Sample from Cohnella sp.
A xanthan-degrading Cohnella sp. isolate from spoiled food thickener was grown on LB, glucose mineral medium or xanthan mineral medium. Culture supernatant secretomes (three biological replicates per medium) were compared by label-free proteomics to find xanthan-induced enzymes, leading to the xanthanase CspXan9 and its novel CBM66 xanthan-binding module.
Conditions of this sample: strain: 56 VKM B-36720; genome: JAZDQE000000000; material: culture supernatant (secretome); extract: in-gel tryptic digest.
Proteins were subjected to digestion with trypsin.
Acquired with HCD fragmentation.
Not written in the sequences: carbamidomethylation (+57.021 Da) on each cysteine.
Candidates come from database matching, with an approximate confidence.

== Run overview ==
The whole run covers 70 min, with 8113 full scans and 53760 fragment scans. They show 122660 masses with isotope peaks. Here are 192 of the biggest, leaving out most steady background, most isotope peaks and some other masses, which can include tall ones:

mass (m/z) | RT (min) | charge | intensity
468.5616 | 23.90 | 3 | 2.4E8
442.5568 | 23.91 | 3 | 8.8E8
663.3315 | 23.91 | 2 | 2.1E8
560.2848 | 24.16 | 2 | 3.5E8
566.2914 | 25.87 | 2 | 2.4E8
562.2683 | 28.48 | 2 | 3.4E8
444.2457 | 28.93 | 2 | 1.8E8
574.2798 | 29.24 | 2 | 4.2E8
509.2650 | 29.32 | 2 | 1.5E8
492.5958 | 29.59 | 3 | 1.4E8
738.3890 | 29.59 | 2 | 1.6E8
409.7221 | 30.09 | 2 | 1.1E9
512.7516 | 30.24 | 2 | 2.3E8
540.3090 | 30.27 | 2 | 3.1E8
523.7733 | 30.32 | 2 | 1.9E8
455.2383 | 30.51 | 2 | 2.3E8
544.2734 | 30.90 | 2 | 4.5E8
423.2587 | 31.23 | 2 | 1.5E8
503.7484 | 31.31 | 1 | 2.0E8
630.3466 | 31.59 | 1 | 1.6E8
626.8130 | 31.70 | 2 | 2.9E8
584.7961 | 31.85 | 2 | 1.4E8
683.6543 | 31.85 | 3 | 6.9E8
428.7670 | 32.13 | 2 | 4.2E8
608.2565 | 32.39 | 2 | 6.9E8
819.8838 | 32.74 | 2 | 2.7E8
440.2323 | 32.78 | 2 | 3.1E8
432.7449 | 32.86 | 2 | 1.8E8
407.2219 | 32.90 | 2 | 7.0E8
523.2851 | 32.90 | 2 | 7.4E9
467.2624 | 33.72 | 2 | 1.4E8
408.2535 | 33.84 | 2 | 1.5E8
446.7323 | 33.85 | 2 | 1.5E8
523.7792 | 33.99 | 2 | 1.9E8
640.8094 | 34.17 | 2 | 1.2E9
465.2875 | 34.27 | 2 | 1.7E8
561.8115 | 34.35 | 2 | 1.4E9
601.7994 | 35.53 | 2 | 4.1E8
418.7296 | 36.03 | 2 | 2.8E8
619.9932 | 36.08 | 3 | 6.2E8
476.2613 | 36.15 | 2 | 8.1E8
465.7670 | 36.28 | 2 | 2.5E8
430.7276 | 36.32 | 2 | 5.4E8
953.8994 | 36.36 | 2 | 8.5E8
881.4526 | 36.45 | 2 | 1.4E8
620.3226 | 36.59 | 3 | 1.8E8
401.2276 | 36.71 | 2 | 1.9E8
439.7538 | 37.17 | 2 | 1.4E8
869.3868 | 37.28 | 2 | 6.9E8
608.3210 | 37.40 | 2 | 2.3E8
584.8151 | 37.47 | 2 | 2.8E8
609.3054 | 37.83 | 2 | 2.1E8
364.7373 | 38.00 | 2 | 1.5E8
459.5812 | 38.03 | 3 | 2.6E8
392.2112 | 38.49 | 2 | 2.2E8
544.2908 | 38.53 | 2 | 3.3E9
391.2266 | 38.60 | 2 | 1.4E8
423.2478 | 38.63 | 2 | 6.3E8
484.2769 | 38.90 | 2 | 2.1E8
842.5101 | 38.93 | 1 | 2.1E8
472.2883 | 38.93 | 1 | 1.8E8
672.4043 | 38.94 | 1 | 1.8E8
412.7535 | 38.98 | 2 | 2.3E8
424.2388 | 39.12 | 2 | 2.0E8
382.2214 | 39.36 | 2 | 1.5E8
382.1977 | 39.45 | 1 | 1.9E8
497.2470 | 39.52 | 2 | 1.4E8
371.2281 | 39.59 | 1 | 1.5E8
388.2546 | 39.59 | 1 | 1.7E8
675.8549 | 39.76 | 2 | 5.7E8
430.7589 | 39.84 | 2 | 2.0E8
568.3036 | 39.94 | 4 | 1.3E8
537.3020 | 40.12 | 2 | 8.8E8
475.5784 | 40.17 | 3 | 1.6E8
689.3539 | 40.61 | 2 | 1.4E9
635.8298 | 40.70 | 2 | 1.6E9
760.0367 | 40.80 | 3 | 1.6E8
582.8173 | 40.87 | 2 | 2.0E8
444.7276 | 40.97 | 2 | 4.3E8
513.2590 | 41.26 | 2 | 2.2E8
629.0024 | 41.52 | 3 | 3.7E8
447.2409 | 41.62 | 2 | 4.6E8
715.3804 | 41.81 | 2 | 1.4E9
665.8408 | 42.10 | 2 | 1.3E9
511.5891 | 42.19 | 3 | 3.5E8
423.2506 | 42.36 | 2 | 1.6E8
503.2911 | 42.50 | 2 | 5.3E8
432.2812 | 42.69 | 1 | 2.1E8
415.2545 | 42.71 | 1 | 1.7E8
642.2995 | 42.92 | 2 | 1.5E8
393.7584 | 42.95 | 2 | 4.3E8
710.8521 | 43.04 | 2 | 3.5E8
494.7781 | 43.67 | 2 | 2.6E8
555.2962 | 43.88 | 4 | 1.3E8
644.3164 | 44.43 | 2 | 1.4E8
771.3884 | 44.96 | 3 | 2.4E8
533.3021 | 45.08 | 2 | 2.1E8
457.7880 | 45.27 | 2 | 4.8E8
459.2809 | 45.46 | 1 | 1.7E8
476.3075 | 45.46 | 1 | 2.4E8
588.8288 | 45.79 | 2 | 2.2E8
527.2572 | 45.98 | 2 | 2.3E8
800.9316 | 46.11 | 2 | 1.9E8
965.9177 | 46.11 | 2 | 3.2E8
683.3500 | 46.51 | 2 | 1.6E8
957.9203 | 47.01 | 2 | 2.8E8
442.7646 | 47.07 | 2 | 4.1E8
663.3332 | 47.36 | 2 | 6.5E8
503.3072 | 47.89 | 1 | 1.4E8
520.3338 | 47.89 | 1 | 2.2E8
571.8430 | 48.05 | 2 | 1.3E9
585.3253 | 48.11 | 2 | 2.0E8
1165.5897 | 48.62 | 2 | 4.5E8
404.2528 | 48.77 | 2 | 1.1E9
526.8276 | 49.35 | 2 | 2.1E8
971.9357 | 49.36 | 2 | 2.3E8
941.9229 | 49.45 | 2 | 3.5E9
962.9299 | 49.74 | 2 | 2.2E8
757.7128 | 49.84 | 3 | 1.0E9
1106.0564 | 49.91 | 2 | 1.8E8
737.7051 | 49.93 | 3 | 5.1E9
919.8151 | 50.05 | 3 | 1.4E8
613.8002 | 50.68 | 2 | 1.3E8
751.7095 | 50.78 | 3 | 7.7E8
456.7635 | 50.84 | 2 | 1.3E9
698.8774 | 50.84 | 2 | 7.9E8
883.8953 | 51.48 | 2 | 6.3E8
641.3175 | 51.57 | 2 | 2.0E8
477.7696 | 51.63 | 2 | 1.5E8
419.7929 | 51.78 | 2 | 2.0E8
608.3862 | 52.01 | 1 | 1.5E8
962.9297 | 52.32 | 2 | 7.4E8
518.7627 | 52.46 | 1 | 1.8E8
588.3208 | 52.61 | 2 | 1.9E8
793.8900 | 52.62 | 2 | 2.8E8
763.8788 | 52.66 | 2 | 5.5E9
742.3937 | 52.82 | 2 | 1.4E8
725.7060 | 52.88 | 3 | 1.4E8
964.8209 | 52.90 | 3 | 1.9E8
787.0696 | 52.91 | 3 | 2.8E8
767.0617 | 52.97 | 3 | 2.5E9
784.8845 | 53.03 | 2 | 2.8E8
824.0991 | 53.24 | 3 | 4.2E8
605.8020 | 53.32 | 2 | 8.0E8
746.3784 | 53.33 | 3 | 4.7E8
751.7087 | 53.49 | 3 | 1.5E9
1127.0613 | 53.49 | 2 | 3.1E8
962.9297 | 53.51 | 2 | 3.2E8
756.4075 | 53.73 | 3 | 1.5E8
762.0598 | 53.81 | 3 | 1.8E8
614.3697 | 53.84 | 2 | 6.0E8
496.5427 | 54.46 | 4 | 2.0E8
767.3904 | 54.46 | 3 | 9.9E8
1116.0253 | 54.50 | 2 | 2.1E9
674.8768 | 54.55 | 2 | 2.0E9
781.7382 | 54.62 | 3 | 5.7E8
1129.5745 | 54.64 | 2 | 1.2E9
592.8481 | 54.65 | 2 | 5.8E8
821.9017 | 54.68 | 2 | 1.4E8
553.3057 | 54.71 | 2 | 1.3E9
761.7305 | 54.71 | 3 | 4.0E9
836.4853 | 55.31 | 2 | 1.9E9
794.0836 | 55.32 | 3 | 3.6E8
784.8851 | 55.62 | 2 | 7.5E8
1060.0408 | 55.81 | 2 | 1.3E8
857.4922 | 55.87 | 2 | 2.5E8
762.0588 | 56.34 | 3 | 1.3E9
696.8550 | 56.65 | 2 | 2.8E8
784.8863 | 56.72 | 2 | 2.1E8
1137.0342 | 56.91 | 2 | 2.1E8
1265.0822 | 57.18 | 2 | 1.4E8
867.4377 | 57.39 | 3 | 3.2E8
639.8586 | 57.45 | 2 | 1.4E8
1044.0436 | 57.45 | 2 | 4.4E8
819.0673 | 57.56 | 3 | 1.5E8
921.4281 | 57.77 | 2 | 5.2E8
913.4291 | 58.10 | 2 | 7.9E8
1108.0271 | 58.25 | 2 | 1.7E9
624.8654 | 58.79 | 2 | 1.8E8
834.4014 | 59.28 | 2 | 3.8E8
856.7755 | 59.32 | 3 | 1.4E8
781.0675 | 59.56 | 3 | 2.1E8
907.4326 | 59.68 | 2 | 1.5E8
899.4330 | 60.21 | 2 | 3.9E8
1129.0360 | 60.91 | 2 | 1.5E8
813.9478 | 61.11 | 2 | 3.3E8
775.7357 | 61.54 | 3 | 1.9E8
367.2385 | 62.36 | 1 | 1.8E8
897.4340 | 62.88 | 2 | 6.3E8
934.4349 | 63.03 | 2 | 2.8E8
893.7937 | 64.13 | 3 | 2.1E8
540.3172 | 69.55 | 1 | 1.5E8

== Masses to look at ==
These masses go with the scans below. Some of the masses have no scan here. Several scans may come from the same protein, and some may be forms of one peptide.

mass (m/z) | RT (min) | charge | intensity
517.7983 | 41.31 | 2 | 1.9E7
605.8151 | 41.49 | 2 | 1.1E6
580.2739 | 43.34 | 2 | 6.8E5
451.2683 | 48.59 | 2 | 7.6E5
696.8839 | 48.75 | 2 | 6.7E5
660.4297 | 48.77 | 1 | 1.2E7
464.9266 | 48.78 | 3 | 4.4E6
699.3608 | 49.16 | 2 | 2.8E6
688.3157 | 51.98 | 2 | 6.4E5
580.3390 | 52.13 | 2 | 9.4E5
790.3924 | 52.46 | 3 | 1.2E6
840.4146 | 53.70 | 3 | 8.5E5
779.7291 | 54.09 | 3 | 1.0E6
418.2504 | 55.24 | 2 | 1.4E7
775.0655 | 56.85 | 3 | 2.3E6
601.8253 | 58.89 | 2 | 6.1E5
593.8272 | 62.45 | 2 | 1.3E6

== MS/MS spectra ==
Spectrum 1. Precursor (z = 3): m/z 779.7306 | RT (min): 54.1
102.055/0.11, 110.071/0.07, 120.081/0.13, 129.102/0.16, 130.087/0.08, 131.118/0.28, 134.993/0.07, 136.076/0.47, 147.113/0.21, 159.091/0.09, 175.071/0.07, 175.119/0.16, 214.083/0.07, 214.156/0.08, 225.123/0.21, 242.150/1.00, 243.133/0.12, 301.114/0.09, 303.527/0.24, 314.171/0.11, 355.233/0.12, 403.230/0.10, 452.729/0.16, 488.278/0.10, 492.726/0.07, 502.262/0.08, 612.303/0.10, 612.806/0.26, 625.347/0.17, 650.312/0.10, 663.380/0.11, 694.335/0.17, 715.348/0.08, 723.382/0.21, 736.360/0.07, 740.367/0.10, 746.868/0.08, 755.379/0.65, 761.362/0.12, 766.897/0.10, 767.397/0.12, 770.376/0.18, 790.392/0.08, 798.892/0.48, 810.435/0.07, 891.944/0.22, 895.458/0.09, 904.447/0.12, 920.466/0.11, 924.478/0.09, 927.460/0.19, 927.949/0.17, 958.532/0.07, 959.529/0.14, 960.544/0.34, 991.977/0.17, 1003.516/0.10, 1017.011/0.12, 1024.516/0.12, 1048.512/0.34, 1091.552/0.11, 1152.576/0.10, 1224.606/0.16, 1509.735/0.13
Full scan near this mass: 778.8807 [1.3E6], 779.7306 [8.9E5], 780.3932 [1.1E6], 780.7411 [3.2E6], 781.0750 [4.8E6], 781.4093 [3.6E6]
Peptide: IQLEAWSPLM(ox)QGNLDHEALR
Est. probability: 99%
Peak labels: 102.06 [immonium E]; 110.07 [immonium H]; 159.09 [immonium W]; 175.12 [y1]; 214.16 [a2]; 225.12 [b2-NH3]; 242.15 [b2]; 243.13 [internal-LE]; 314.17 [internal-LEA]; 355.23 [b3]; 488.28 [y4]; 625.35 [y5]; 650.31 [y11²⁺]; 723.38 [b6-H2O]; 740.37 [y6]; 746.87 [y13-NH3²⁺]; 755.38 [y13²⁺]; 766.90 [y14-CH4SO²⁺]; 767.40 [y14-CH4SO²⁺ 13C]; 790.39 [y14-NH3²⁺]; 798.89 [y14²⁺]; 891.94 [y15²⁺]; 895.46 [y16-CH4SO²⁺]; 927.46 [y16²⁺]; 991.98 [y17²⁺]; 1024.52 [y9]; 1048.51 [y18²⁺]; 1152.58 [y10]; 1509.74 [y13]

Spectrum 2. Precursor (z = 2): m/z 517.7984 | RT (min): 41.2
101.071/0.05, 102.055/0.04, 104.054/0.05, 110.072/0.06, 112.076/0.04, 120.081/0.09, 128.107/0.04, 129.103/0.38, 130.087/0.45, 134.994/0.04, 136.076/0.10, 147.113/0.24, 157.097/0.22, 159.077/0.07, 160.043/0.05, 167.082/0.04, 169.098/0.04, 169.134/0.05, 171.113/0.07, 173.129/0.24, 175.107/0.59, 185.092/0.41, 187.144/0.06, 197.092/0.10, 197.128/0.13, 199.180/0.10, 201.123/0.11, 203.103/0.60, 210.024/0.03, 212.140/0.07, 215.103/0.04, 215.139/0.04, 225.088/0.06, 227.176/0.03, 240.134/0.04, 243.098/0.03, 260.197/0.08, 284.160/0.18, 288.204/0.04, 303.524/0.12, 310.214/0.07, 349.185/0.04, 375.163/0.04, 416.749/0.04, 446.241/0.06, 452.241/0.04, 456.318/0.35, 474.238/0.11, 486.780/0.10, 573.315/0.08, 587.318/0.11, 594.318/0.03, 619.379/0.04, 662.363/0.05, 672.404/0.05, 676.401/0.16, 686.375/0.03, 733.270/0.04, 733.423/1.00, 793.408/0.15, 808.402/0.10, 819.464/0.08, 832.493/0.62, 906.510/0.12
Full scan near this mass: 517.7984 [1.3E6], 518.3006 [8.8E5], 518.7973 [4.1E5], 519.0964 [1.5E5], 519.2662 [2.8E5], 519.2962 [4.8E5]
Peptide: TTVGGYPVIK
Est. probability: 99%
Peak labels: 129.10 [y1-H2O]; 130.09 [y1-NH3]; 136.08 [immonium Y]; 147.11 [y1]; 157.10 [internal-VG]; 169.13 [internal-PV-CO]; 173.13 [internal-TV-CO]; 175.11 [a2]; 185.09 [b2-H2O]; 197.13 [internal-PV]; 201.12 [internal-TV]; 203.10 [b2]; 260.20 [y2]; 284.16 [b3-H2O]; 310.21 [internal-PVI]; 416.75 [y8²⁺]; 456.32 [y4]; 619.38 [y5]; 676.40 [y6]; 733.42 [y7]; 832.49 [y8]

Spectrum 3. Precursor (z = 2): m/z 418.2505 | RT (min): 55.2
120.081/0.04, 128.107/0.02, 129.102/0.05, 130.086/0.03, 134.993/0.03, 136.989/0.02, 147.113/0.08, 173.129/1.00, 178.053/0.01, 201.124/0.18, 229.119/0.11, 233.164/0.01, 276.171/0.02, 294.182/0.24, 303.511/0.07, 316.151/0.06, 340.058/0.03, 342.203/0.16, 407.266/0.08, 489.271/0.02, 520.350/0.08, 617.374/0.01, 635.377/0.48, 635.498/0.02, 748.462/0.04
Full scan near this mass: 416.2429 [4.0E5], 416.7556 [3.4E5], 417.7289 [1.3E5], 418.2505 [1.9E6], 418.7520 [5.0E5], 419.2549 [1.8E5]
Peptide: SLDLLFK
Est. probability: 99%
Peak labels: 120.08 [immonium F]; 129.10 [y1-H2O]; 130.09 [y1-NH3]; 147.11 [y1]; 173.13 [a2]; 201.12 [b2]; 229.12 [internal-LD]; 276.17 [y2-H2O]; 294.18 [y2]; 316.15 [b3]; 342.20 [internal-LDL]; 407.27 [y3]; 489.27 [internal-DLLF]; 520.35 [y4]; 635.38 [y5]; 748.46 [y6]

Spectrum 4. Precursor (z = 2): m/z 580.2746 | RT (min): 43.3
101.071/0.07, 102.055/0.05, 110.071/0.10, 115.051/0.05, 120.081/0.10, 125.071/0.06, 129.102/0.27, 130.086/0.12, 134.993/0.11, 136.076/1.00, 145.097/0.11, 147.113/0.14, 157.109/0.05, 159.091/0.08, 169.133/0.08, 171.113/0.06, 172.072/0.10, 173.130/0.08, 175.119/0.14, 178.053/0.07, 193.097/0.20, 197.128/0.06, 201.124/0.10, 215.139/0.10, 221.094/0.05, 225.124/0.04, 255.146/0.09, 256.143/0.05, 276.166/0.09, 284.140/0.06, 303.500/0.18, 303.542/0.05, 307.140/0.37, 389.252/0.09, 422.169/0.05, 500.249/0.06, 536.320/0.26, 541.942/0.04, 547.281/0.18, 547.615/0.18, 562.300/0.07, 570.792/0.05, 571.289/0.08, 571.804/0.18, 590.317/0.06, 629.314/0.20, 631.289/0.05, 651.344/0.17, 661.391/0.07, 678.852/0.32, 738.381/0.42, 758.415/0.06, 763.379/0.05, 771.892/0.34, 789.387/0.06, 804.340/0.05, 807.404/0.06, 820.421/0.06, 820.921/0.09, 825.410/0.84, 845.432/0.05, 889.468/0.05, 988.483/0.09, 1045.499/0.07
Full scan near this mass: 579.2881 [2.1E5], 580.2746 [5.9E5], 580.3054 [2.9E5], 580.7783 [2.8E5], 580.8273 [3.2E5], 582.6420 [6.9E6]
Peptide: GGGYSSDFLTR
Est. probability: 99%
Peak labels: 115.05 [b2]; 120.08 [immonium F]; 136.08 [immonium Y]; 157.11 [y1-H2O]; 172.07 [b3]; 175.12 [y1]; 193.10 [internal-GY-CO]; 197.13 [internal-LT-H2O]; 215.14 [internal-LT]; 221.09 [internal-GY]; 276.17 [y2]; 389.25 [y3]; 422.17 [b5]; 536.32 [y4]; 651.34 [y5]; 738.38 [y6]; 807.40 [y7-H2O]; 825.41 [y7]; 988.48 [y8]; 1045.50 [y9]

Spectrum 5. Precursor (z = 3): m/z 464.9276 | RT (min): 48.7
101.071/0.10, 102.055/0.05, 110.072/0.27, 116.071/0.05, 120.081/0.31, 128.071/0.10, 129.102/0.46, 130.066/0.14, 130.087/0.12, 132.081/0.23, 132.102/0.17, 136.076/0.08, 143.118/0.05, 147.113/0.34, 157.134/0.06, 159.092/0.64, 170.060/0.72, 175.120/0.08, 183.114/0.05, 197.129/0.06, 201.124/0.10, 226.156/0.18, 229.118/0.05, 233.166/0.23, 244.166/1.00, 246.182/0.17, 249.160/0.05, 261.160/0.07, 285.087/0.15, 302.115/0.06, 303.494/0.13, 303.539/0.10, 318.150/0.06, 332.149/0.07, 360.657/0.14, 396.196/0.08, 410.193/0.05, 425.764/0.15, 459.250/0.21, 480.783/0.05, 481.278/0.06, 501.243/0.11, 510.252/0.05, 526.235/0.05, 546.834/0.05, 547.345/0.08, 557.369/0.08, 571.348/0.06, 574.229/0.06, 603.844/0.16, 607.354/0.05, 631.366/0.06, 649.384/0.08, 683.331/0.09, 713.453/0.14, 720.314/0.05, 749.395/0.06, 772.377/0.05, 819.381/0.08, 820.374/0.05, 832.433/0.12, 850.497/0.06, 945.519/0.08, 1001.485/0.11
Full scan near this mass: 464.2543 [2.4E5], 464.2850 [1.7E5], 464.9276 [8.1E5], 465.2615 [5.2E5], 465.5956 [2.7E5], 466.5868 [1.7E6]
Peptide: WDIQHGVVTIPK
Est. probability: 99%
Peak labels: 101.07 [immonium Q]; 110.07 [immonium H]; 129.10 [y1-H2O]; 130.09 [y1-NH3]; 147.11 [y1]; 159.09 [immonium W]; 183.11 [internal-VT-H2O]; 201.12 [internal-VT]; 226.16 [y2-H2O]; 229.12 [internal-DI]; 244.17 [y2]; 302.12 [b2]; 332.15 [b5-NH3²⁺]; 360.66 [b6-NH3²⁺]; 410.19 [b7-NH3²⁺]; 425.76 [y8²⁺]; 459.25 [parent-NH3³⁺]; 480.78 [y9-H2O²⁺]; 481.28 [y9-NH3²⁺]; 510.25 [b9-NH3²⁺]; 526.24 [b4-NH3]; 557.37 [y5]; 603.84 [y11²⁺]; 713.45 [y7]; 720.31 [b6-NH3]; 819.38 [b7-NH3]

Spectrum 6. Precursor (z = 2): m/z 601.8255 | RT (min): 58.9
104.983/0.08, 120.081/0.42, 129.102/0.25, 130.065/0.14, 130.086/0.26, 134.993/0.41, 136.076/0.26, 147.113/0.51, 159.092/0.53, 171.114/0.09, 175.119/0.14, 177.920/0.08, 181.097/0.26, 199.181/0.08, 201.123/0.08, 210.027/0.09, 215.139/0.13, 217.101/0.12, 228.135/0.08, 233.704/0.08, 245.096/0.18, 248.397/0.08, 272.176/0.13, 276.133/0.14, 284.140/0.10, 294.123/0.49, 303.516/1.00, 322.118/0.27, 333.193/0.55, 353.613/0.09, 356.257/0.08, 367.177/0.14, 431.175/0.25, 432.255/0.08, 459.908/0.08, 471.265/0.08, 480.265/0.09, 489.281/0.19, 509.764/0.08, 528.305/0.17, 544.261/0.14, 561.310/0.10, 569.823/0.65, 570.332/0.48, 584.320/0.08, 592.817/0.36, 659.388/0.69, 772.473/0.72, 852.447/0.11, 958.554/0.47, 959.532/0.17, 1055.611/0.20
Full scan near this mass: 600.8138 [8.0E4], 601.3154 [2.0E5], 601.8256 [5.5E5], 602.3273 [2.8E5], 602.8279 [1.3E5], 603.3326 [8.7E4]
Peptide: M(ox)PWLGLGVWK
Est. probability: 99%
Peak labels: 129.10 [y1-H2O]; 130.09 [y1-NH3]; 147.11 [y1]; 159.09 [immonium W]; 171.11 [internal-LG]; 181.10 [b2-CH4SO]; 217.10 [a2]; 228.14 [internal-GLG]; 245.10 [b2]; 284.14 [internal-PW]; 333.19 [y2]; 367.18 [b3-CH4SO]; 431.18 [b3]; 432.26 [y3]; 471.27 [y8-NH3²⁺]; 480.27 [b4-CH4SO]; 489.28 [y4]; 528.31 [y9²⁺]; 544.26 [b4]; 569.82 [parent-CH4SO²⁺]; 592.82 [parent-H2O²⁺]; 659.39 [y6]; 772.47 [y7]; 852.45 [b8-H2O]; 958.55 [y8]; 1055.61 [y9]

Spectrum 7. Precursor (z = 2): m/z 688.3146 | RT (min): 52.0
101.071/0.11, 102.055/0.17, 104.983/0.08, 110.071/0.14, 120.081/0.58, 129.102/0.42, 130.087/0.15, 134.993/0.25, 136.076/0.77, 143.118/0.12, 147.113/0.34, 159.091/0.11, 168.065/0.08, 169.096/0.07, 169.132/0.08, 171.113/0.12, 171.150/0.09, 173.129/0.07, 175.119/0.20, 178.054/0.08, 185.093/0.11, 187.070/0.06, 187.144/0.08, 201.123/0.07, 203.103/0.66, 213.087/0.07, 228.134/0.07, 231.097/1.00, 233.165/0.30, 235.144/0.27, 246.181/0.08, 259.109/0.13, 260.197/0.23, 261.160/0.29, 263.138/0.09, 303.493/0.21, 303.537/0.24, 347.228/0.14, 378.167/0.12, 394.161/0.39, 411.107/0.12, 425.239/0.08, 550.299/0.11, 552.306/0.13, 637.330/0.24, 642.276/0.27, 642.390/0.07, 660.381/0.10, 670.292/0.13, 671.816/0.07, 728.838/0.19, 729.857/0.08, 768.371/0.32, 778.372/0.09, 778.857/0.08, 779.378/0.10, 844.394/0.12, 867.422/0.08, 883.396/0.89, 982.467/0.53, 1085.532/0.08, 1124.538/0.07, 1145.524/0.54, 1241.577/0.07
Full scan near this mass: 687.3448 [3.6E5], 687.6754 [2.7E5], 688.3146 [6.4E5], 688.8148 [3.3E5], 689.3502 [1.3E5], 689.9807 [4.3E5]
Peptide: TEYVDMSEFVR
Est. probability: 99%
Peak labels: 102.06 [immonium E]; 120.08 [immonium F]; 136.08 [immonium Y]; 175.12 [y1]; 203.10 [a2]; 213.09 [b2-H2O]; 231.10 [b2]; 235.14 [internal-YV-CO]; 263.14 [internal-YV]; 378.17 [internal-YVD]; 394.16 [b3]; 550.30 [y4]; 637.33 [y5]; 768.37 [y6]; 883.40 [y7]; 982.47 [y8]; 1145.52 [y9]

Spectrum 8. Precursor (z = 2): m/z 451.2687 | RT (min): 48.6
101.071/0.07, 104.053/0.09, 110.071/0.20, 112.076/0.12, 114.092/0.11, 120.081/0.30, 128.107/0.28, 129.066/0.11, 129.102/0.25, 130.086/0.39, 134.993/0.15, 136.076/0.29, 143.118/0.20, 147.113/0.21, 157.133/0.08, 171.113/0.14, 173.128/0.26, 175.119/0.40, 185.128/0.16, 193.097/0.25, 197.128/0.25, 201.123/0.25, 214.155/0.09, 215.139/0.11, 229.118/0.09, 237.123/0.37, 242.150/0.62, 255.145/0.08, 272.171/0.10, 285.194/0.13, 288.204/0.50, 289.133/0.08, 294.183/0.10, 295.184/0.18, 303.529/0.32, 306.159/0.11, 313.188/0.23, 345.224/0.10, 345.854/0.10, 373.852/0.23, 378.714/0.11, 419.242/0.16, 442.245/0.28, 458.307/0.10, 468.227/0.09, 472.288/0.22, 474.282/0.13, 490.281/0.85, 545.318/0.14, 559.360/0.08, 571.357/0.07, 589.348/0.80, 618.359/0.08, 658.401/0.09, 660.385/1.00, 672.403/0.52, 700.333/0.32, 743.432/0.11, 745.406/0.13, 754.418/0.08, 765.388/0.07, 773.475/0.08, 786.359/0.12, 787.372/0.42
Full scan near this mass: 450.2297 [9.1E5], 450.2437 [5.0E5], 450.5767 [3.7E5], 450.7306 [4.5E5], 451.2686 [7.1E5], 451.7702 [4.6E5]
Peptide: AGLAVAIMR
Est. probability: 99%
Peak labels: 101.07 [a2]; 104.05 [immonium M]; 129.07 [b2]; 175.12 [y1]; 214.16 [a3]; 242.15 [b3]; 285.19 [a4]; 289.13 [y2-NH3]; 306.16 [y2]; 313.19 [b4]; 419.24 [y3]; 490.28 [y4]; 589.35 [y5]; 660.39 [y6]; 773.48 [y7]

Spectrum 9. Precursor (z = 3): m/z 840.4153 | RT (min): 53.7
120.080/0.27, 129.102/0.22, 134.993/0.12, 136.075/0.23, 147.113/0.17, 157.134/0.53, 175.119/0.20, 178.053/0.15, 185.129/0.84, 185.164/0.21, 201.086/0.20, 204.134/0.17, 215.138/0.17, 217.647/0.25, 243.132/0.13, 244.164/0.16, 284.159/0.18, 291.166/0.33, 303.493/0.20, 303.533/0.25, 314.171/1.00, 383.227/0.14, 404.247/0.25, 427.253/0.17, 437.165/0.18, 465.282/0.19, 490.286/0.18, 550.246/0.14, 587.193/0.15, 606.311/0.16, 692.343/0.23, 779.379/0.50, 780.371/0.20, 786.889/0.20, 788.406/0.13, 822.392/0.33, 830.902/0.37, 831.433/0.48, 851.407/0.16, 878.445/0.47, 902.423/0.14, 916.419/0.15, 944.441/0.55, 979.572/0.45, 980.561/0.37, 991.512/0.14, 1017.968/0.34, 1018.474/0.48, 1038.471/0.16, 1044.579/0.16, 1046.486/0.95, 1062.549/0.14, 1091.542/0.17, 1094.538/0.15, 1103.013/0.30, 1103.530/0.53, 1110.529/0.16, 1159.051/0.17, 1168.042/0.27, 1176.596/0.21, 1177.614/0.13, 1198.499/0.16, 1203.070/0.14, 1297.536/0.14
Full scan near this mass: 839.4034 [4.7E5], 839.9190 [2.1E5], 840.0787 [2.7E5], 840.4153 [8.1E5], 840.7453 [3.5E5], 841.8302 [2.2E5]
Peptide: LAELGFGEEAMGHNAIVSGFQGQR selected as M+1
Est. probability: 99%
Peak labels: 120.08 [immonium F]; 157.13 [a2]; 175.12 [y1]; 185.13 [b2]; 201.09 [internal-AE]; 215.14 [internal-EL-CO]; 243.13 [internal-EL]; 314.17 [b3]; 427.25 [b4]; 692.34 [y6]; 779.38 [y7]; 786.89 [y15²⁺]; 851.41 [y16²⁺]; 878.45 [y8]; 944.44 [y18²⁺]; 1017.97 [y19²⁺]; 1018.47 [y19²⁺ 13C]; 1046.49 [y20²⁺]; 1062.55 [y10]; 1103.01 [y21²⁺]; 1159.05 [y22-NH3²⁺]; 1176.60 [y11]; 1203.07 [y23²⁺]

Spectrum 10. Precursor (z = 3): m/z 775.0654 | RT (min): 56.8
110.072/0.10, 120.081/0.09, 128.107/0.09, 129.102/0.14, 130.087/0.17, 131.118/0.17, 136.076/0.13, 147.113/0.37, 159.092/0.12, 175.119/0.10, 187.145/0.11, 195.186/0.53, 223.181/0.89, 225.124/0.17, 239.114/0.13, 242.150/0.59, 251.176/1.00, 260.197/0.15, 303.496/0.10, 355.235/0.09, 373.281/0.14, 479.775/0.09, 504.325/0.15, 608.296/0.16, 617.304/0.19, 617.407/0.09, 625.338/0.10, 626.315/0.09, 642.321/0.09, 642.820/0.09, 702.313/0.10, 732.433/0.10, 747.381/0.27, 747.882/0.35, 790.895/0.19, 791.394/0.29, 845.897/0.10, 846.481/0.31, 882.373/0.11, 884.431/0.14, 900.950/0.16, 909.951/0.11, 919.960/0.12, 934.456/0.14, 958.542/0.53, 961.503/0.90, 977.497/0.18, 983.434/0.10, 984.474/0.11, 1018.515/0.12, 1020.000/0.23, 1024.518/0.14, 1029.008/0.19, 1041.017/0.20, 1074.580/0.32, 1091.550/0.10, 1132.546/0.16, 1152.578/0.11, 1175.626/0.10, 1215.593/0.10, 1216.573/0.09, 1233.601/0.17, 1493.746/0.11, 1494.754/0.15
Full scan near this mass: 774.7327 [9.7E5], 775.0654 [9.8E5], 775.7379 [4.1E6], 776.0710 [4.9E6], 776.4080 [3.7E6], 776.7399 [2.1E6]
Peptide: IQLEAWSPLMQGNLDHEALR selected as M+2
Est. probability: 70%
Next best: IQLEAWSPLMQ(deam)GNLDHEALR selected as M+1 20%
The extra dalton could be deamidation or an isotope peak.
Peak labels for the first candidate: 110.07 [immonium H]; 159.09 [immonium W]; 175.12 [y1]; 225.12 [b2-NH3]; 242.15 [b2]; 355.24 [b3]; 625.34 [y5]; 747.38 [y13²⁺]; 747.88 [y13²⁺ 13C]; 790.90 [y14²⁺]; 791.39 [y14²⁺ 13C]; 1024.52 [y9]; 1152.58 [y10]; 1493.75 [y13]; 1494.75 [y13 13C]

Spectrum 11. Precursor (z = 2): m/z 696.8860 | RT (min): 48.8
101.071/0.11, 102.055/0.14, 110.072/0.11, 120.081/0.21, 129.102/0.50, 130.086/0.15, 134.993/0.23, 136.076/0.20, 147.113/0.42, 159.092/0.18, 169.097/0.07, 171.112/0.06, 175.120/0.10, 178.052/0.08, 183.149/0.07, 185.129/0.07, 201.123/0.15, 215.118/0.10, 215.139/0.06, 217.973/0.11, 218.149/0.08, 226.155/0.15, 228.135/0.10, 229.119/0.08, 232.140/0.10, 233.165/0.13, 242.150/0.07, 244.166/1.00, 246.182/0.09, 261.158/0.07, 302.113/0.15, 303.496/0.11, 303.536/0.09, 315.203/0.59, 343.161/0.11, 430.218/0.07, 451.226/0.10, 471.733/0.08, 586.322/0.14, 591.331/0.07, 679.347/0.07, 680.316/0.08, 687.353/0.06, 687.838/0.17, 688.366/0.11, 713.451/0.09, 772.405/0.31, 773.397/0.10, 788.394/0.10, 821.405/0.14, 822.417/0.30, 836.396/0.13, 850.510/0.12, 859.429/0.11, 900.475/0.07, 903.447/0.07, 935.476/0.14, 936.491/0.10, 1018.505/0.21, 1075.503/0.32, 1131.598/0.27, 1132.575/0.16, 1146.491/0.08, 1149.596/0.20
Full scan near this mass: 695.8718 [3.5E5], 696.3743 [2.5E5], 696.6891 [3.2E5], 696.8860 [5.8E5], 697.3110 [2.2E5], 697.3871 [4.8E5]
Same neutral mass as scan 5, at another charge and at about the same time. Recurring here: that scan's b2, y1, y2 and y7.
Peptide: WDIQHGVVTIPK
Est. probability: 99%
Peak labels: 101.07 [immonium Q]; 110.07 [immonium H]; 129.10 [y1-H2O]; 130.09 [y1-NH3]; 147.11 [y1]; 159.09 [immonium W]; 226.16 [y2-H2O]; 244.17 [y2]; 302.11 [b2]; 680.32 [b5]; 688.37 [parent-NH3²⁺]; 713.45 [y7]; 836.40 [b7]; 850.51 [y8]; 935.48 [b8]; 1018.51 [b9-H2O]; 1131.60 [b10-H2O]; 1132.58 [b10-NH3]; 1149.60 [b10]

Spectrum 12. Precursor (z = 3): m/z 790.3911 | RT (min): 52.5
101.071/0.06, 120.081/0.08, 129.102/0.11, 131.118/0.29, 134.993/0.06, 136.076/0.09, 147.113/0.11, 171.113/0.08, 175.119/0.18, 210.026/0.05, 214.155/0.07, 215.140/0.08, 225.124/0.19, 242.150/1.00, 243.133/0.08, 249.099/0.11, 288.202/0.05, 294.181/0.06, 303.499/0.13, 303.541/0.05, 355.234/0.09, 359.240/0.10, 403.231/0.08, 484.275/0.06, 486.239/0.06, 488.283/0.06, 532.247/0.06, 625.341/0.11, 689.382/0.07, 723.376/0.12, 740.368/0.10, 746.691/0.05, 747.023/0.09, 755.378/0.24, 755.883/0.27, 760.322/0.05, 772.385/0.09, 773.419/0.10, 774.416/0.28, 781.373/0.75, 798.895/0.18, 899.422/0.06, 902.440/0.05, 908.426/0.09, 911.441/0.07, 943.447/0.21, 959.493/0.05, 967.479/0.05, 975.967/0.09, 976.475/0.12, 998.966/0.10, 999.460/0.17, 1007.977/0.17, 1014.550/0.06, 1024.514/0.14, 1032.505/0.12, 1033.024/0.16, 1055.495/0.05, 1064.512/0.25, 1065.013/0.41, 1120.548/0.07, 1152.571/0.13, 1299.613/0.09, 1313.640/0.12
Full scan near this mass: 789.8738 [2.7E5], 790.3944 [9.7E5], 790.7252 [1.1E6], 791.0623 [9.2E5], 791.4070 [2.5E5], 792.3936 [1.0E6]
Compared with scan 1, this peptide measures about 31.98 Da heavier. Shared peaks include that scan's y1, y4, y5, y6, y9, y10, y13²⁺ and y14²⁺. Shifted by that mass, divided by the ion's charge: that scan's y16²⁺ to 943.45, y17²⁺ to 1007.98, y18²⁺ to 1064.51.
Peptide: IQLEAW(diox)SPLM(ox)QGNLDHEALR
Est. probability: 85%
Next best: something else 15%
Peak labels: 101.07 [immonium Q]; 175.12 [y1]; 214.16 [a2]; 215.14 [internal-LE-CO]; 225.12 [b2-NH3]; 242.15 [b2]; 243.13 [internal-LE]; 288.20 [y2]; 355.23 [b3]; 359.24 [y3]; 484.28 [b4]; 486.24 [internal-PLM(ox)Q]; 488.28 [y4]; 625.34 [y5]; 723.38 [y13-CH4SO²⁺]; 740.37 [y6]; 755.38 [y13²⁺]; 755.88 [y13²⁺ 13C]; 798.90 [y14²⁺]; 899.42 [y15-NH3²⁺]; 911.44 [y16-CH4SO²⁺]; 943.45 [y16²⁺]; 975.97 [y17-CH4SO²⁺]; 976.48 [y17-CH4SO²⁺ 13C]; 998.97 [y17-H2O²⁺]; 999.46 [y17-NH3²⁺]; 1007.98 [y17²⁺]; 1024.51 [y9]; 1032.51 [y18-CH4SO²⁺]; 1055.50 [y18-H2O²⁺]; 1064.51 [y18²⁺]; 1065.01 [y18²⁺ 13C]; 1152.57 [y10]; 1299.61 [y11]

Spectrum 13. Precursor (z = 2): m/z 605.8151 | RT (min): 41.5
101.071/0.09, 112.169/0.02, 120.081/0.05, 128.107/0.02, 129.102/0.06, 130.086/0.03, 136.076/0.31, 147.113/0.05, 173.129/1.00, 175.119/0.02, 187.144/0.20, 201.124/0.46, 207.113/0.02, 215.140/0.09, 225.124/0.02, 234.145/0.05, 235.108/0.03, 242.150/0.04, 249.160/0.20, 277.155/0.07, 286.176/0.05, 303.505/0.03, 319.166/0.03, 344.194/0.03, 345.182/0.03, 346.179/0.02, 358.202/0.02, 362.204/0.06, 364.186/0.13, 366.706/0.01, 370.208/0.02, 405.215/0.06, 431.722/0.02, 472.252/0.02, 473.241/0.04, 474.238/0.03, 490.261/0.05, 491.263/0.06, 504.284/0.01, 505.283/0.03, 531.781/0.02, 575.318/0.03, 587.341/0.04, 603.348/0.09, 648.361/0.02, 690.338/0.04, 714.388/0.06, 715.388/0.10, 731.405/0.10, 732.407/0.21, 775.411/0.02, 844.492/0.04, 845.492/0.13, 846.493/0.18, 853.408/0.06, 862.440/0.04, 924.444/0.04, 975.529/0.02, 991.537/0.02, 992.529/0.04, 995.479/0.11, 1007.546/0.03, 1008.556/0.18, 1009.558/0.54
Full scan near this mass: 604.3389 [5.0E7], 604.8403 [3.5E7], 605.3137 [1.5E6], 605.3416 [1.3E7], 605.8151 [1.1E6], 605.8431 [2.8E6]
Peptide: TLAAYDASLER selected as M+1
Est. probability: 85%
Next best: something else 15%
Peak labels: 136.08 [immonium Y]; 175.12 [y1]; 187.14 [a2]; 215.14 [b2]; 286.18 [b3]; 504.28 [y4]; 505.28 [y4 13C]; 575.32 [y5]; 690.34 [y6]; 853.41 [y7]; 924.44 [y8]; 995.48 [y9]

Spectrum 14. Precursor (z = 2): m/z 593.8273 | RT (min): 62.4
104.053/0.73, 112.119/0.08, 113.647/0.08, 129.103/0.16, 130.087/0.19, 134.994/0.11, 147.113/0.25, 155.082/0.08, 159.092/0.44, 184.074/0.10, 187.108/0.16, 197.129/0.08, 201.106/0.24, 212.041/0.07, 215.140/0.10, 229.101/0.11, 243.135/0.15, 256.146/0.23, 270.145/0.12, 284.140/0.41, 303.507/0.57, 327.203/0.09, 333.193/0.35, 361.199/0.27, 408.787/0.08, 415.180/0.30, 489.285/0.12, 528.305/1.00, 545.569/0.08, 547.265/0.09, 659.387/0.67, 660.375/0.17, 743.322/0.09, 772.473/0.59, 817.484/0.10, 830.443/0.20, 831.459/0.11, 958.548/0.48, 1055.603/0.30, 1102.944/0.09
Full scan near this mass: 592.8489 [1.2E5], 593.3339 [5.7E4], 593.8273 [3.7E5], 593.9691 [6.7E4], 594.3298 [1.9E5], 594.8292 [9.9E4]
Compared with scan 6, the neutral mass is about 16.00 Da lighter. Shared peaks include that scan's y1, y2, y4, y6, y7, y8, y9 and y9²⁺. Shifted by that mass: scan 6's b2 to 229.10, b3 to 415.18.
Peptide: MPWLGLGVWK
Est. probability: 99%
Peak labels: 104.05 [immonium M]; 129.10 [y1-H2O]; 130.09 [y1-NH3]; 147.11 [y1]; 159.09 [immonium W]; 201.11 [a2]; 229.10 [b2]; 256.15 [internal-PW-CO]; 284.14 [internal-PW]; 327.20 [internal-GLGV]; 333.19 [y2]; 415.18 [b3]; 489.29 [y4]; 528.31 [y9²⁺]; 659.39 [y6]; 772.47 [y7]; 958.55 [y8]; 1055.60 [y9]

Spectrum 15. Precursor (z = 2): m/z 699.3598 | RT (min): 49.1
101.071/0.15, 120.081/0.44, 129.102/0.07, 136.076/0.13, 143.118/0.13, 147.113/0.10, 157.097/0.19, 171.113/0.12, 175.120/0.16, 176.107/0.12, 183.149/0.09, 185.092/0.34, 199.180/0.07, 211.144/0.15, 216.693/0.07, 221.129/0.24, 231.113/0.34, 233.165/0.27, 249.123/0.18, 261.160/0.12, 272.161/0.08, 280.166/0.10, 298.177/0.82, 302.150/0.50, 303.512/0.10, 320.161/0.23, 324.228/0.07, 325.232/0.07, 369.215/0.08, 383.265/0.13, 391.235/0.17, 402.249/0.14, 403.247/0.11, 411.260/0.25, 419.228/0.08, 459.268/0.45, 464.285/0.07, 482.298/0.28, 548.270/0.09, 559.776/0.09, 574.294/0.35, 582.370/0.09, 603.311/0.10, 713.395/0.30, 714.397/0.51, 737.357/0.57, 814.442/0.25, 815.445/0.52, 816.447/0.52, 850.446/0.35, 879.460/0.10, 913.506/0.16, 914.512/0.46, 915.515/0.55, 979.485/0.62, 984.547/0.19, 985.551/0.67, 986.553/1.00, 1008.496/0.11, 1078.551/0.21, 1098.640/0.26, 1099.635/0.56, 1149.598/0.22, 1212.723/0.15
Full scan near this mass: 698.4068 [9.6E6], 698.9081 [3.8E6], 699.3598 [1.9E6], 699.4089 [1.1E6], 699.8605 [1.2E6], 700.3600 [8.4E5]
Peptide: FTAVQ(deam)IYDGLNR
Est. probability: 99%
Peak labels: 120.08 [immonium F]; 136.08 [immonium Y]; 175.12 [y1]; 221.13 [a2]; 231.11 [b2-H2O]; 249.12 [b2]; 272.16 [internal-TAV]; 302.15 [b3-H2O]; 320.16 [b3]; 391.24 [a4]; 402.25 [y3]; 419.23 [b4]; 459.27 [y4]; 548.27 [b5]; 574.29 [y5]; 737.36 [y6]; 850.45 [y7]; 979.49 [y8]; 1078.55 [y9]; 1149.60 [y10]

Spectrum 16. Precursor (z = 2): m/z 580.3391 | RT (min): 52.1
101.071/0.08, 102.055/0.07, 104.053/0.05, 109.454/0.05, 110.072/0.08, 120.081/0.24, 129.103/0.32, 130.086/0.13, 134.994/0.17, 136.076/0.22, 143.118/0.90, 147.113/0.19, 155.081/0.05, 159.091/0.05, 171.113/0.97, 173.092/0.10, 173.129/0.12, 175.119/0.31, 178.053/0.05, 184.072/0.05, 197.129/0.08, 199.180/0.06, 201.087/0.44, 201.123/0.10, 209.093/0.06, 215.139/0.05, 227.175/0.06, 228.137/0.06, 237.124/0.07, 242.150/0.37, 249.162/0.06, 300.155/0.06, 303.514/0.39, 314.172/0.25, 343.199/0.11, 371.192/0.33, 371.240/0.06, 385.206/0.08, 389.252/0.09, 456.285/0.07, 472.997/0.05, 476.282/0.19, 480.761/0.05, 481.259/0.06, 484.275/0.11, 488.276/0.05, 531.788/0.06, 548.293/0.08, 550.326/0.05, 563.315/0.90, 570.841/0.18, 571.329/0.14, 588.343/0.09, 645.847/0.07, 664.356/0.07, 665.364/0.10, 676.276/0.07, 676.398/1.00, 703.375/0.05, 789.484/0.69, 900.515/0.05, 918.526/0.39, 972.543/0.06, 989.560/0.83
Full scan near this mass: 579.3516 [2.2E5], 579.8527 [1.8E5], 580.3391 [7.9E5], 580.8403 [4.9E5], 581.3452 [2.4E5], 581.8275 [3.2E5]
Peptide: unidentified

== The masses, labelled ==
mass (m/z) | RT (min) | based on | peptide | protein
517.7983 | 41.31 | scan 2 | TTVGGYPVIK | S-layer homology domain-containing protein (A0ABT6TTT8)
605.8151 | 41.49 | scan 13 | TLAAYDASLER selected as M+1 | Aldo/keto reductase (A0ABT6TF31)
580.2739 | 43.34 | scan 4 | GGGYSSDFLTR | a variant or close relative of fucI
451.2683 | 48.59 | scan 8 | AGLAVAIMR | fucI
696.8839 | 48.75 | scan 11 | WDIQHGVVTIPK | Aldo/keto reductase (A0ABT6TF31)
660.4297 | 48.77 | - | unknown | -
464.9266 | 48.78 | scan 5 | WDIQHGVVTIPK | Aldo/keto reductase (A0ABT6TF31)
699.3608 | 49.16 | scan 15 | FTAVQ(deam)IYDGLNR | S-layer homology domain-containing protein (A0ABT6TTT8)
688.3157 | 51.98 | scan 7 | TEYVDMSEFVR | fucI
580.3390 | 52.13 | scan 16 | unknown | -
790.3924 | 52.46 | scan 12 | IQLEAW(diox)SPLM(ox)QGNLDHEALR | Aldo/keto reductase (A0ABT6TF31)
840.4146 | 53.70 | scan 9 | LAELGFGEEAMGHNAIVSGFQGQR selected as M+1 | fucI
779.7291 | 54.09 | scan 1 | IQLEAWSPLM(ox)QGNLDHEALR | Aldo/keto reductase (A0ABT6TF31)
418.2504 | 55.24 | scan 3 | SLDLLFK | S-layer homology domain-containing protein (A0ABT6TTT8)
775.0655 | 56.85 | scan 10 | IQLEAWSPLMQGNLDHEALR selected as M+2 (uncertain) | Aldo/keto reductase (A0ABT6TF31)
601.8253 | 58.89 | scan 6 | M(ox)PWLGLGVWK | Aldo/keto reductase (A0ABT6TF31)
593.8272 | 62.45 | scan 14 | MPWLGLGVWK | Aldo/keto reductase (A0ABT6TF31)

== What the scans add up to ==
- Scans 1, 5, 6, 10, 11, 12, 13 and 14: 4 peptides of Aldo/keto reductase (KB449_10050, A0ABT6TF31, Cohnella hashimotonis). These scans cover residues 17-26, 90-100, 184-203 and 220-231 of its 275 residues.
- Scans 2, 3 and 15: 3 peptides of S-layer homology domain-containing protein (KB449_35480, A0ABT6TTT8, Cohnella hashimotonis). These scans cover residues 110-121, 439-448 and 639-645 of its 1259 residues.
- Scans 4, 7, 8 and 9: 4 peptides of L-fucose isomerase (fucI, A0ABT6TFW0, Cohnella hashimotonis) or of its close relatives.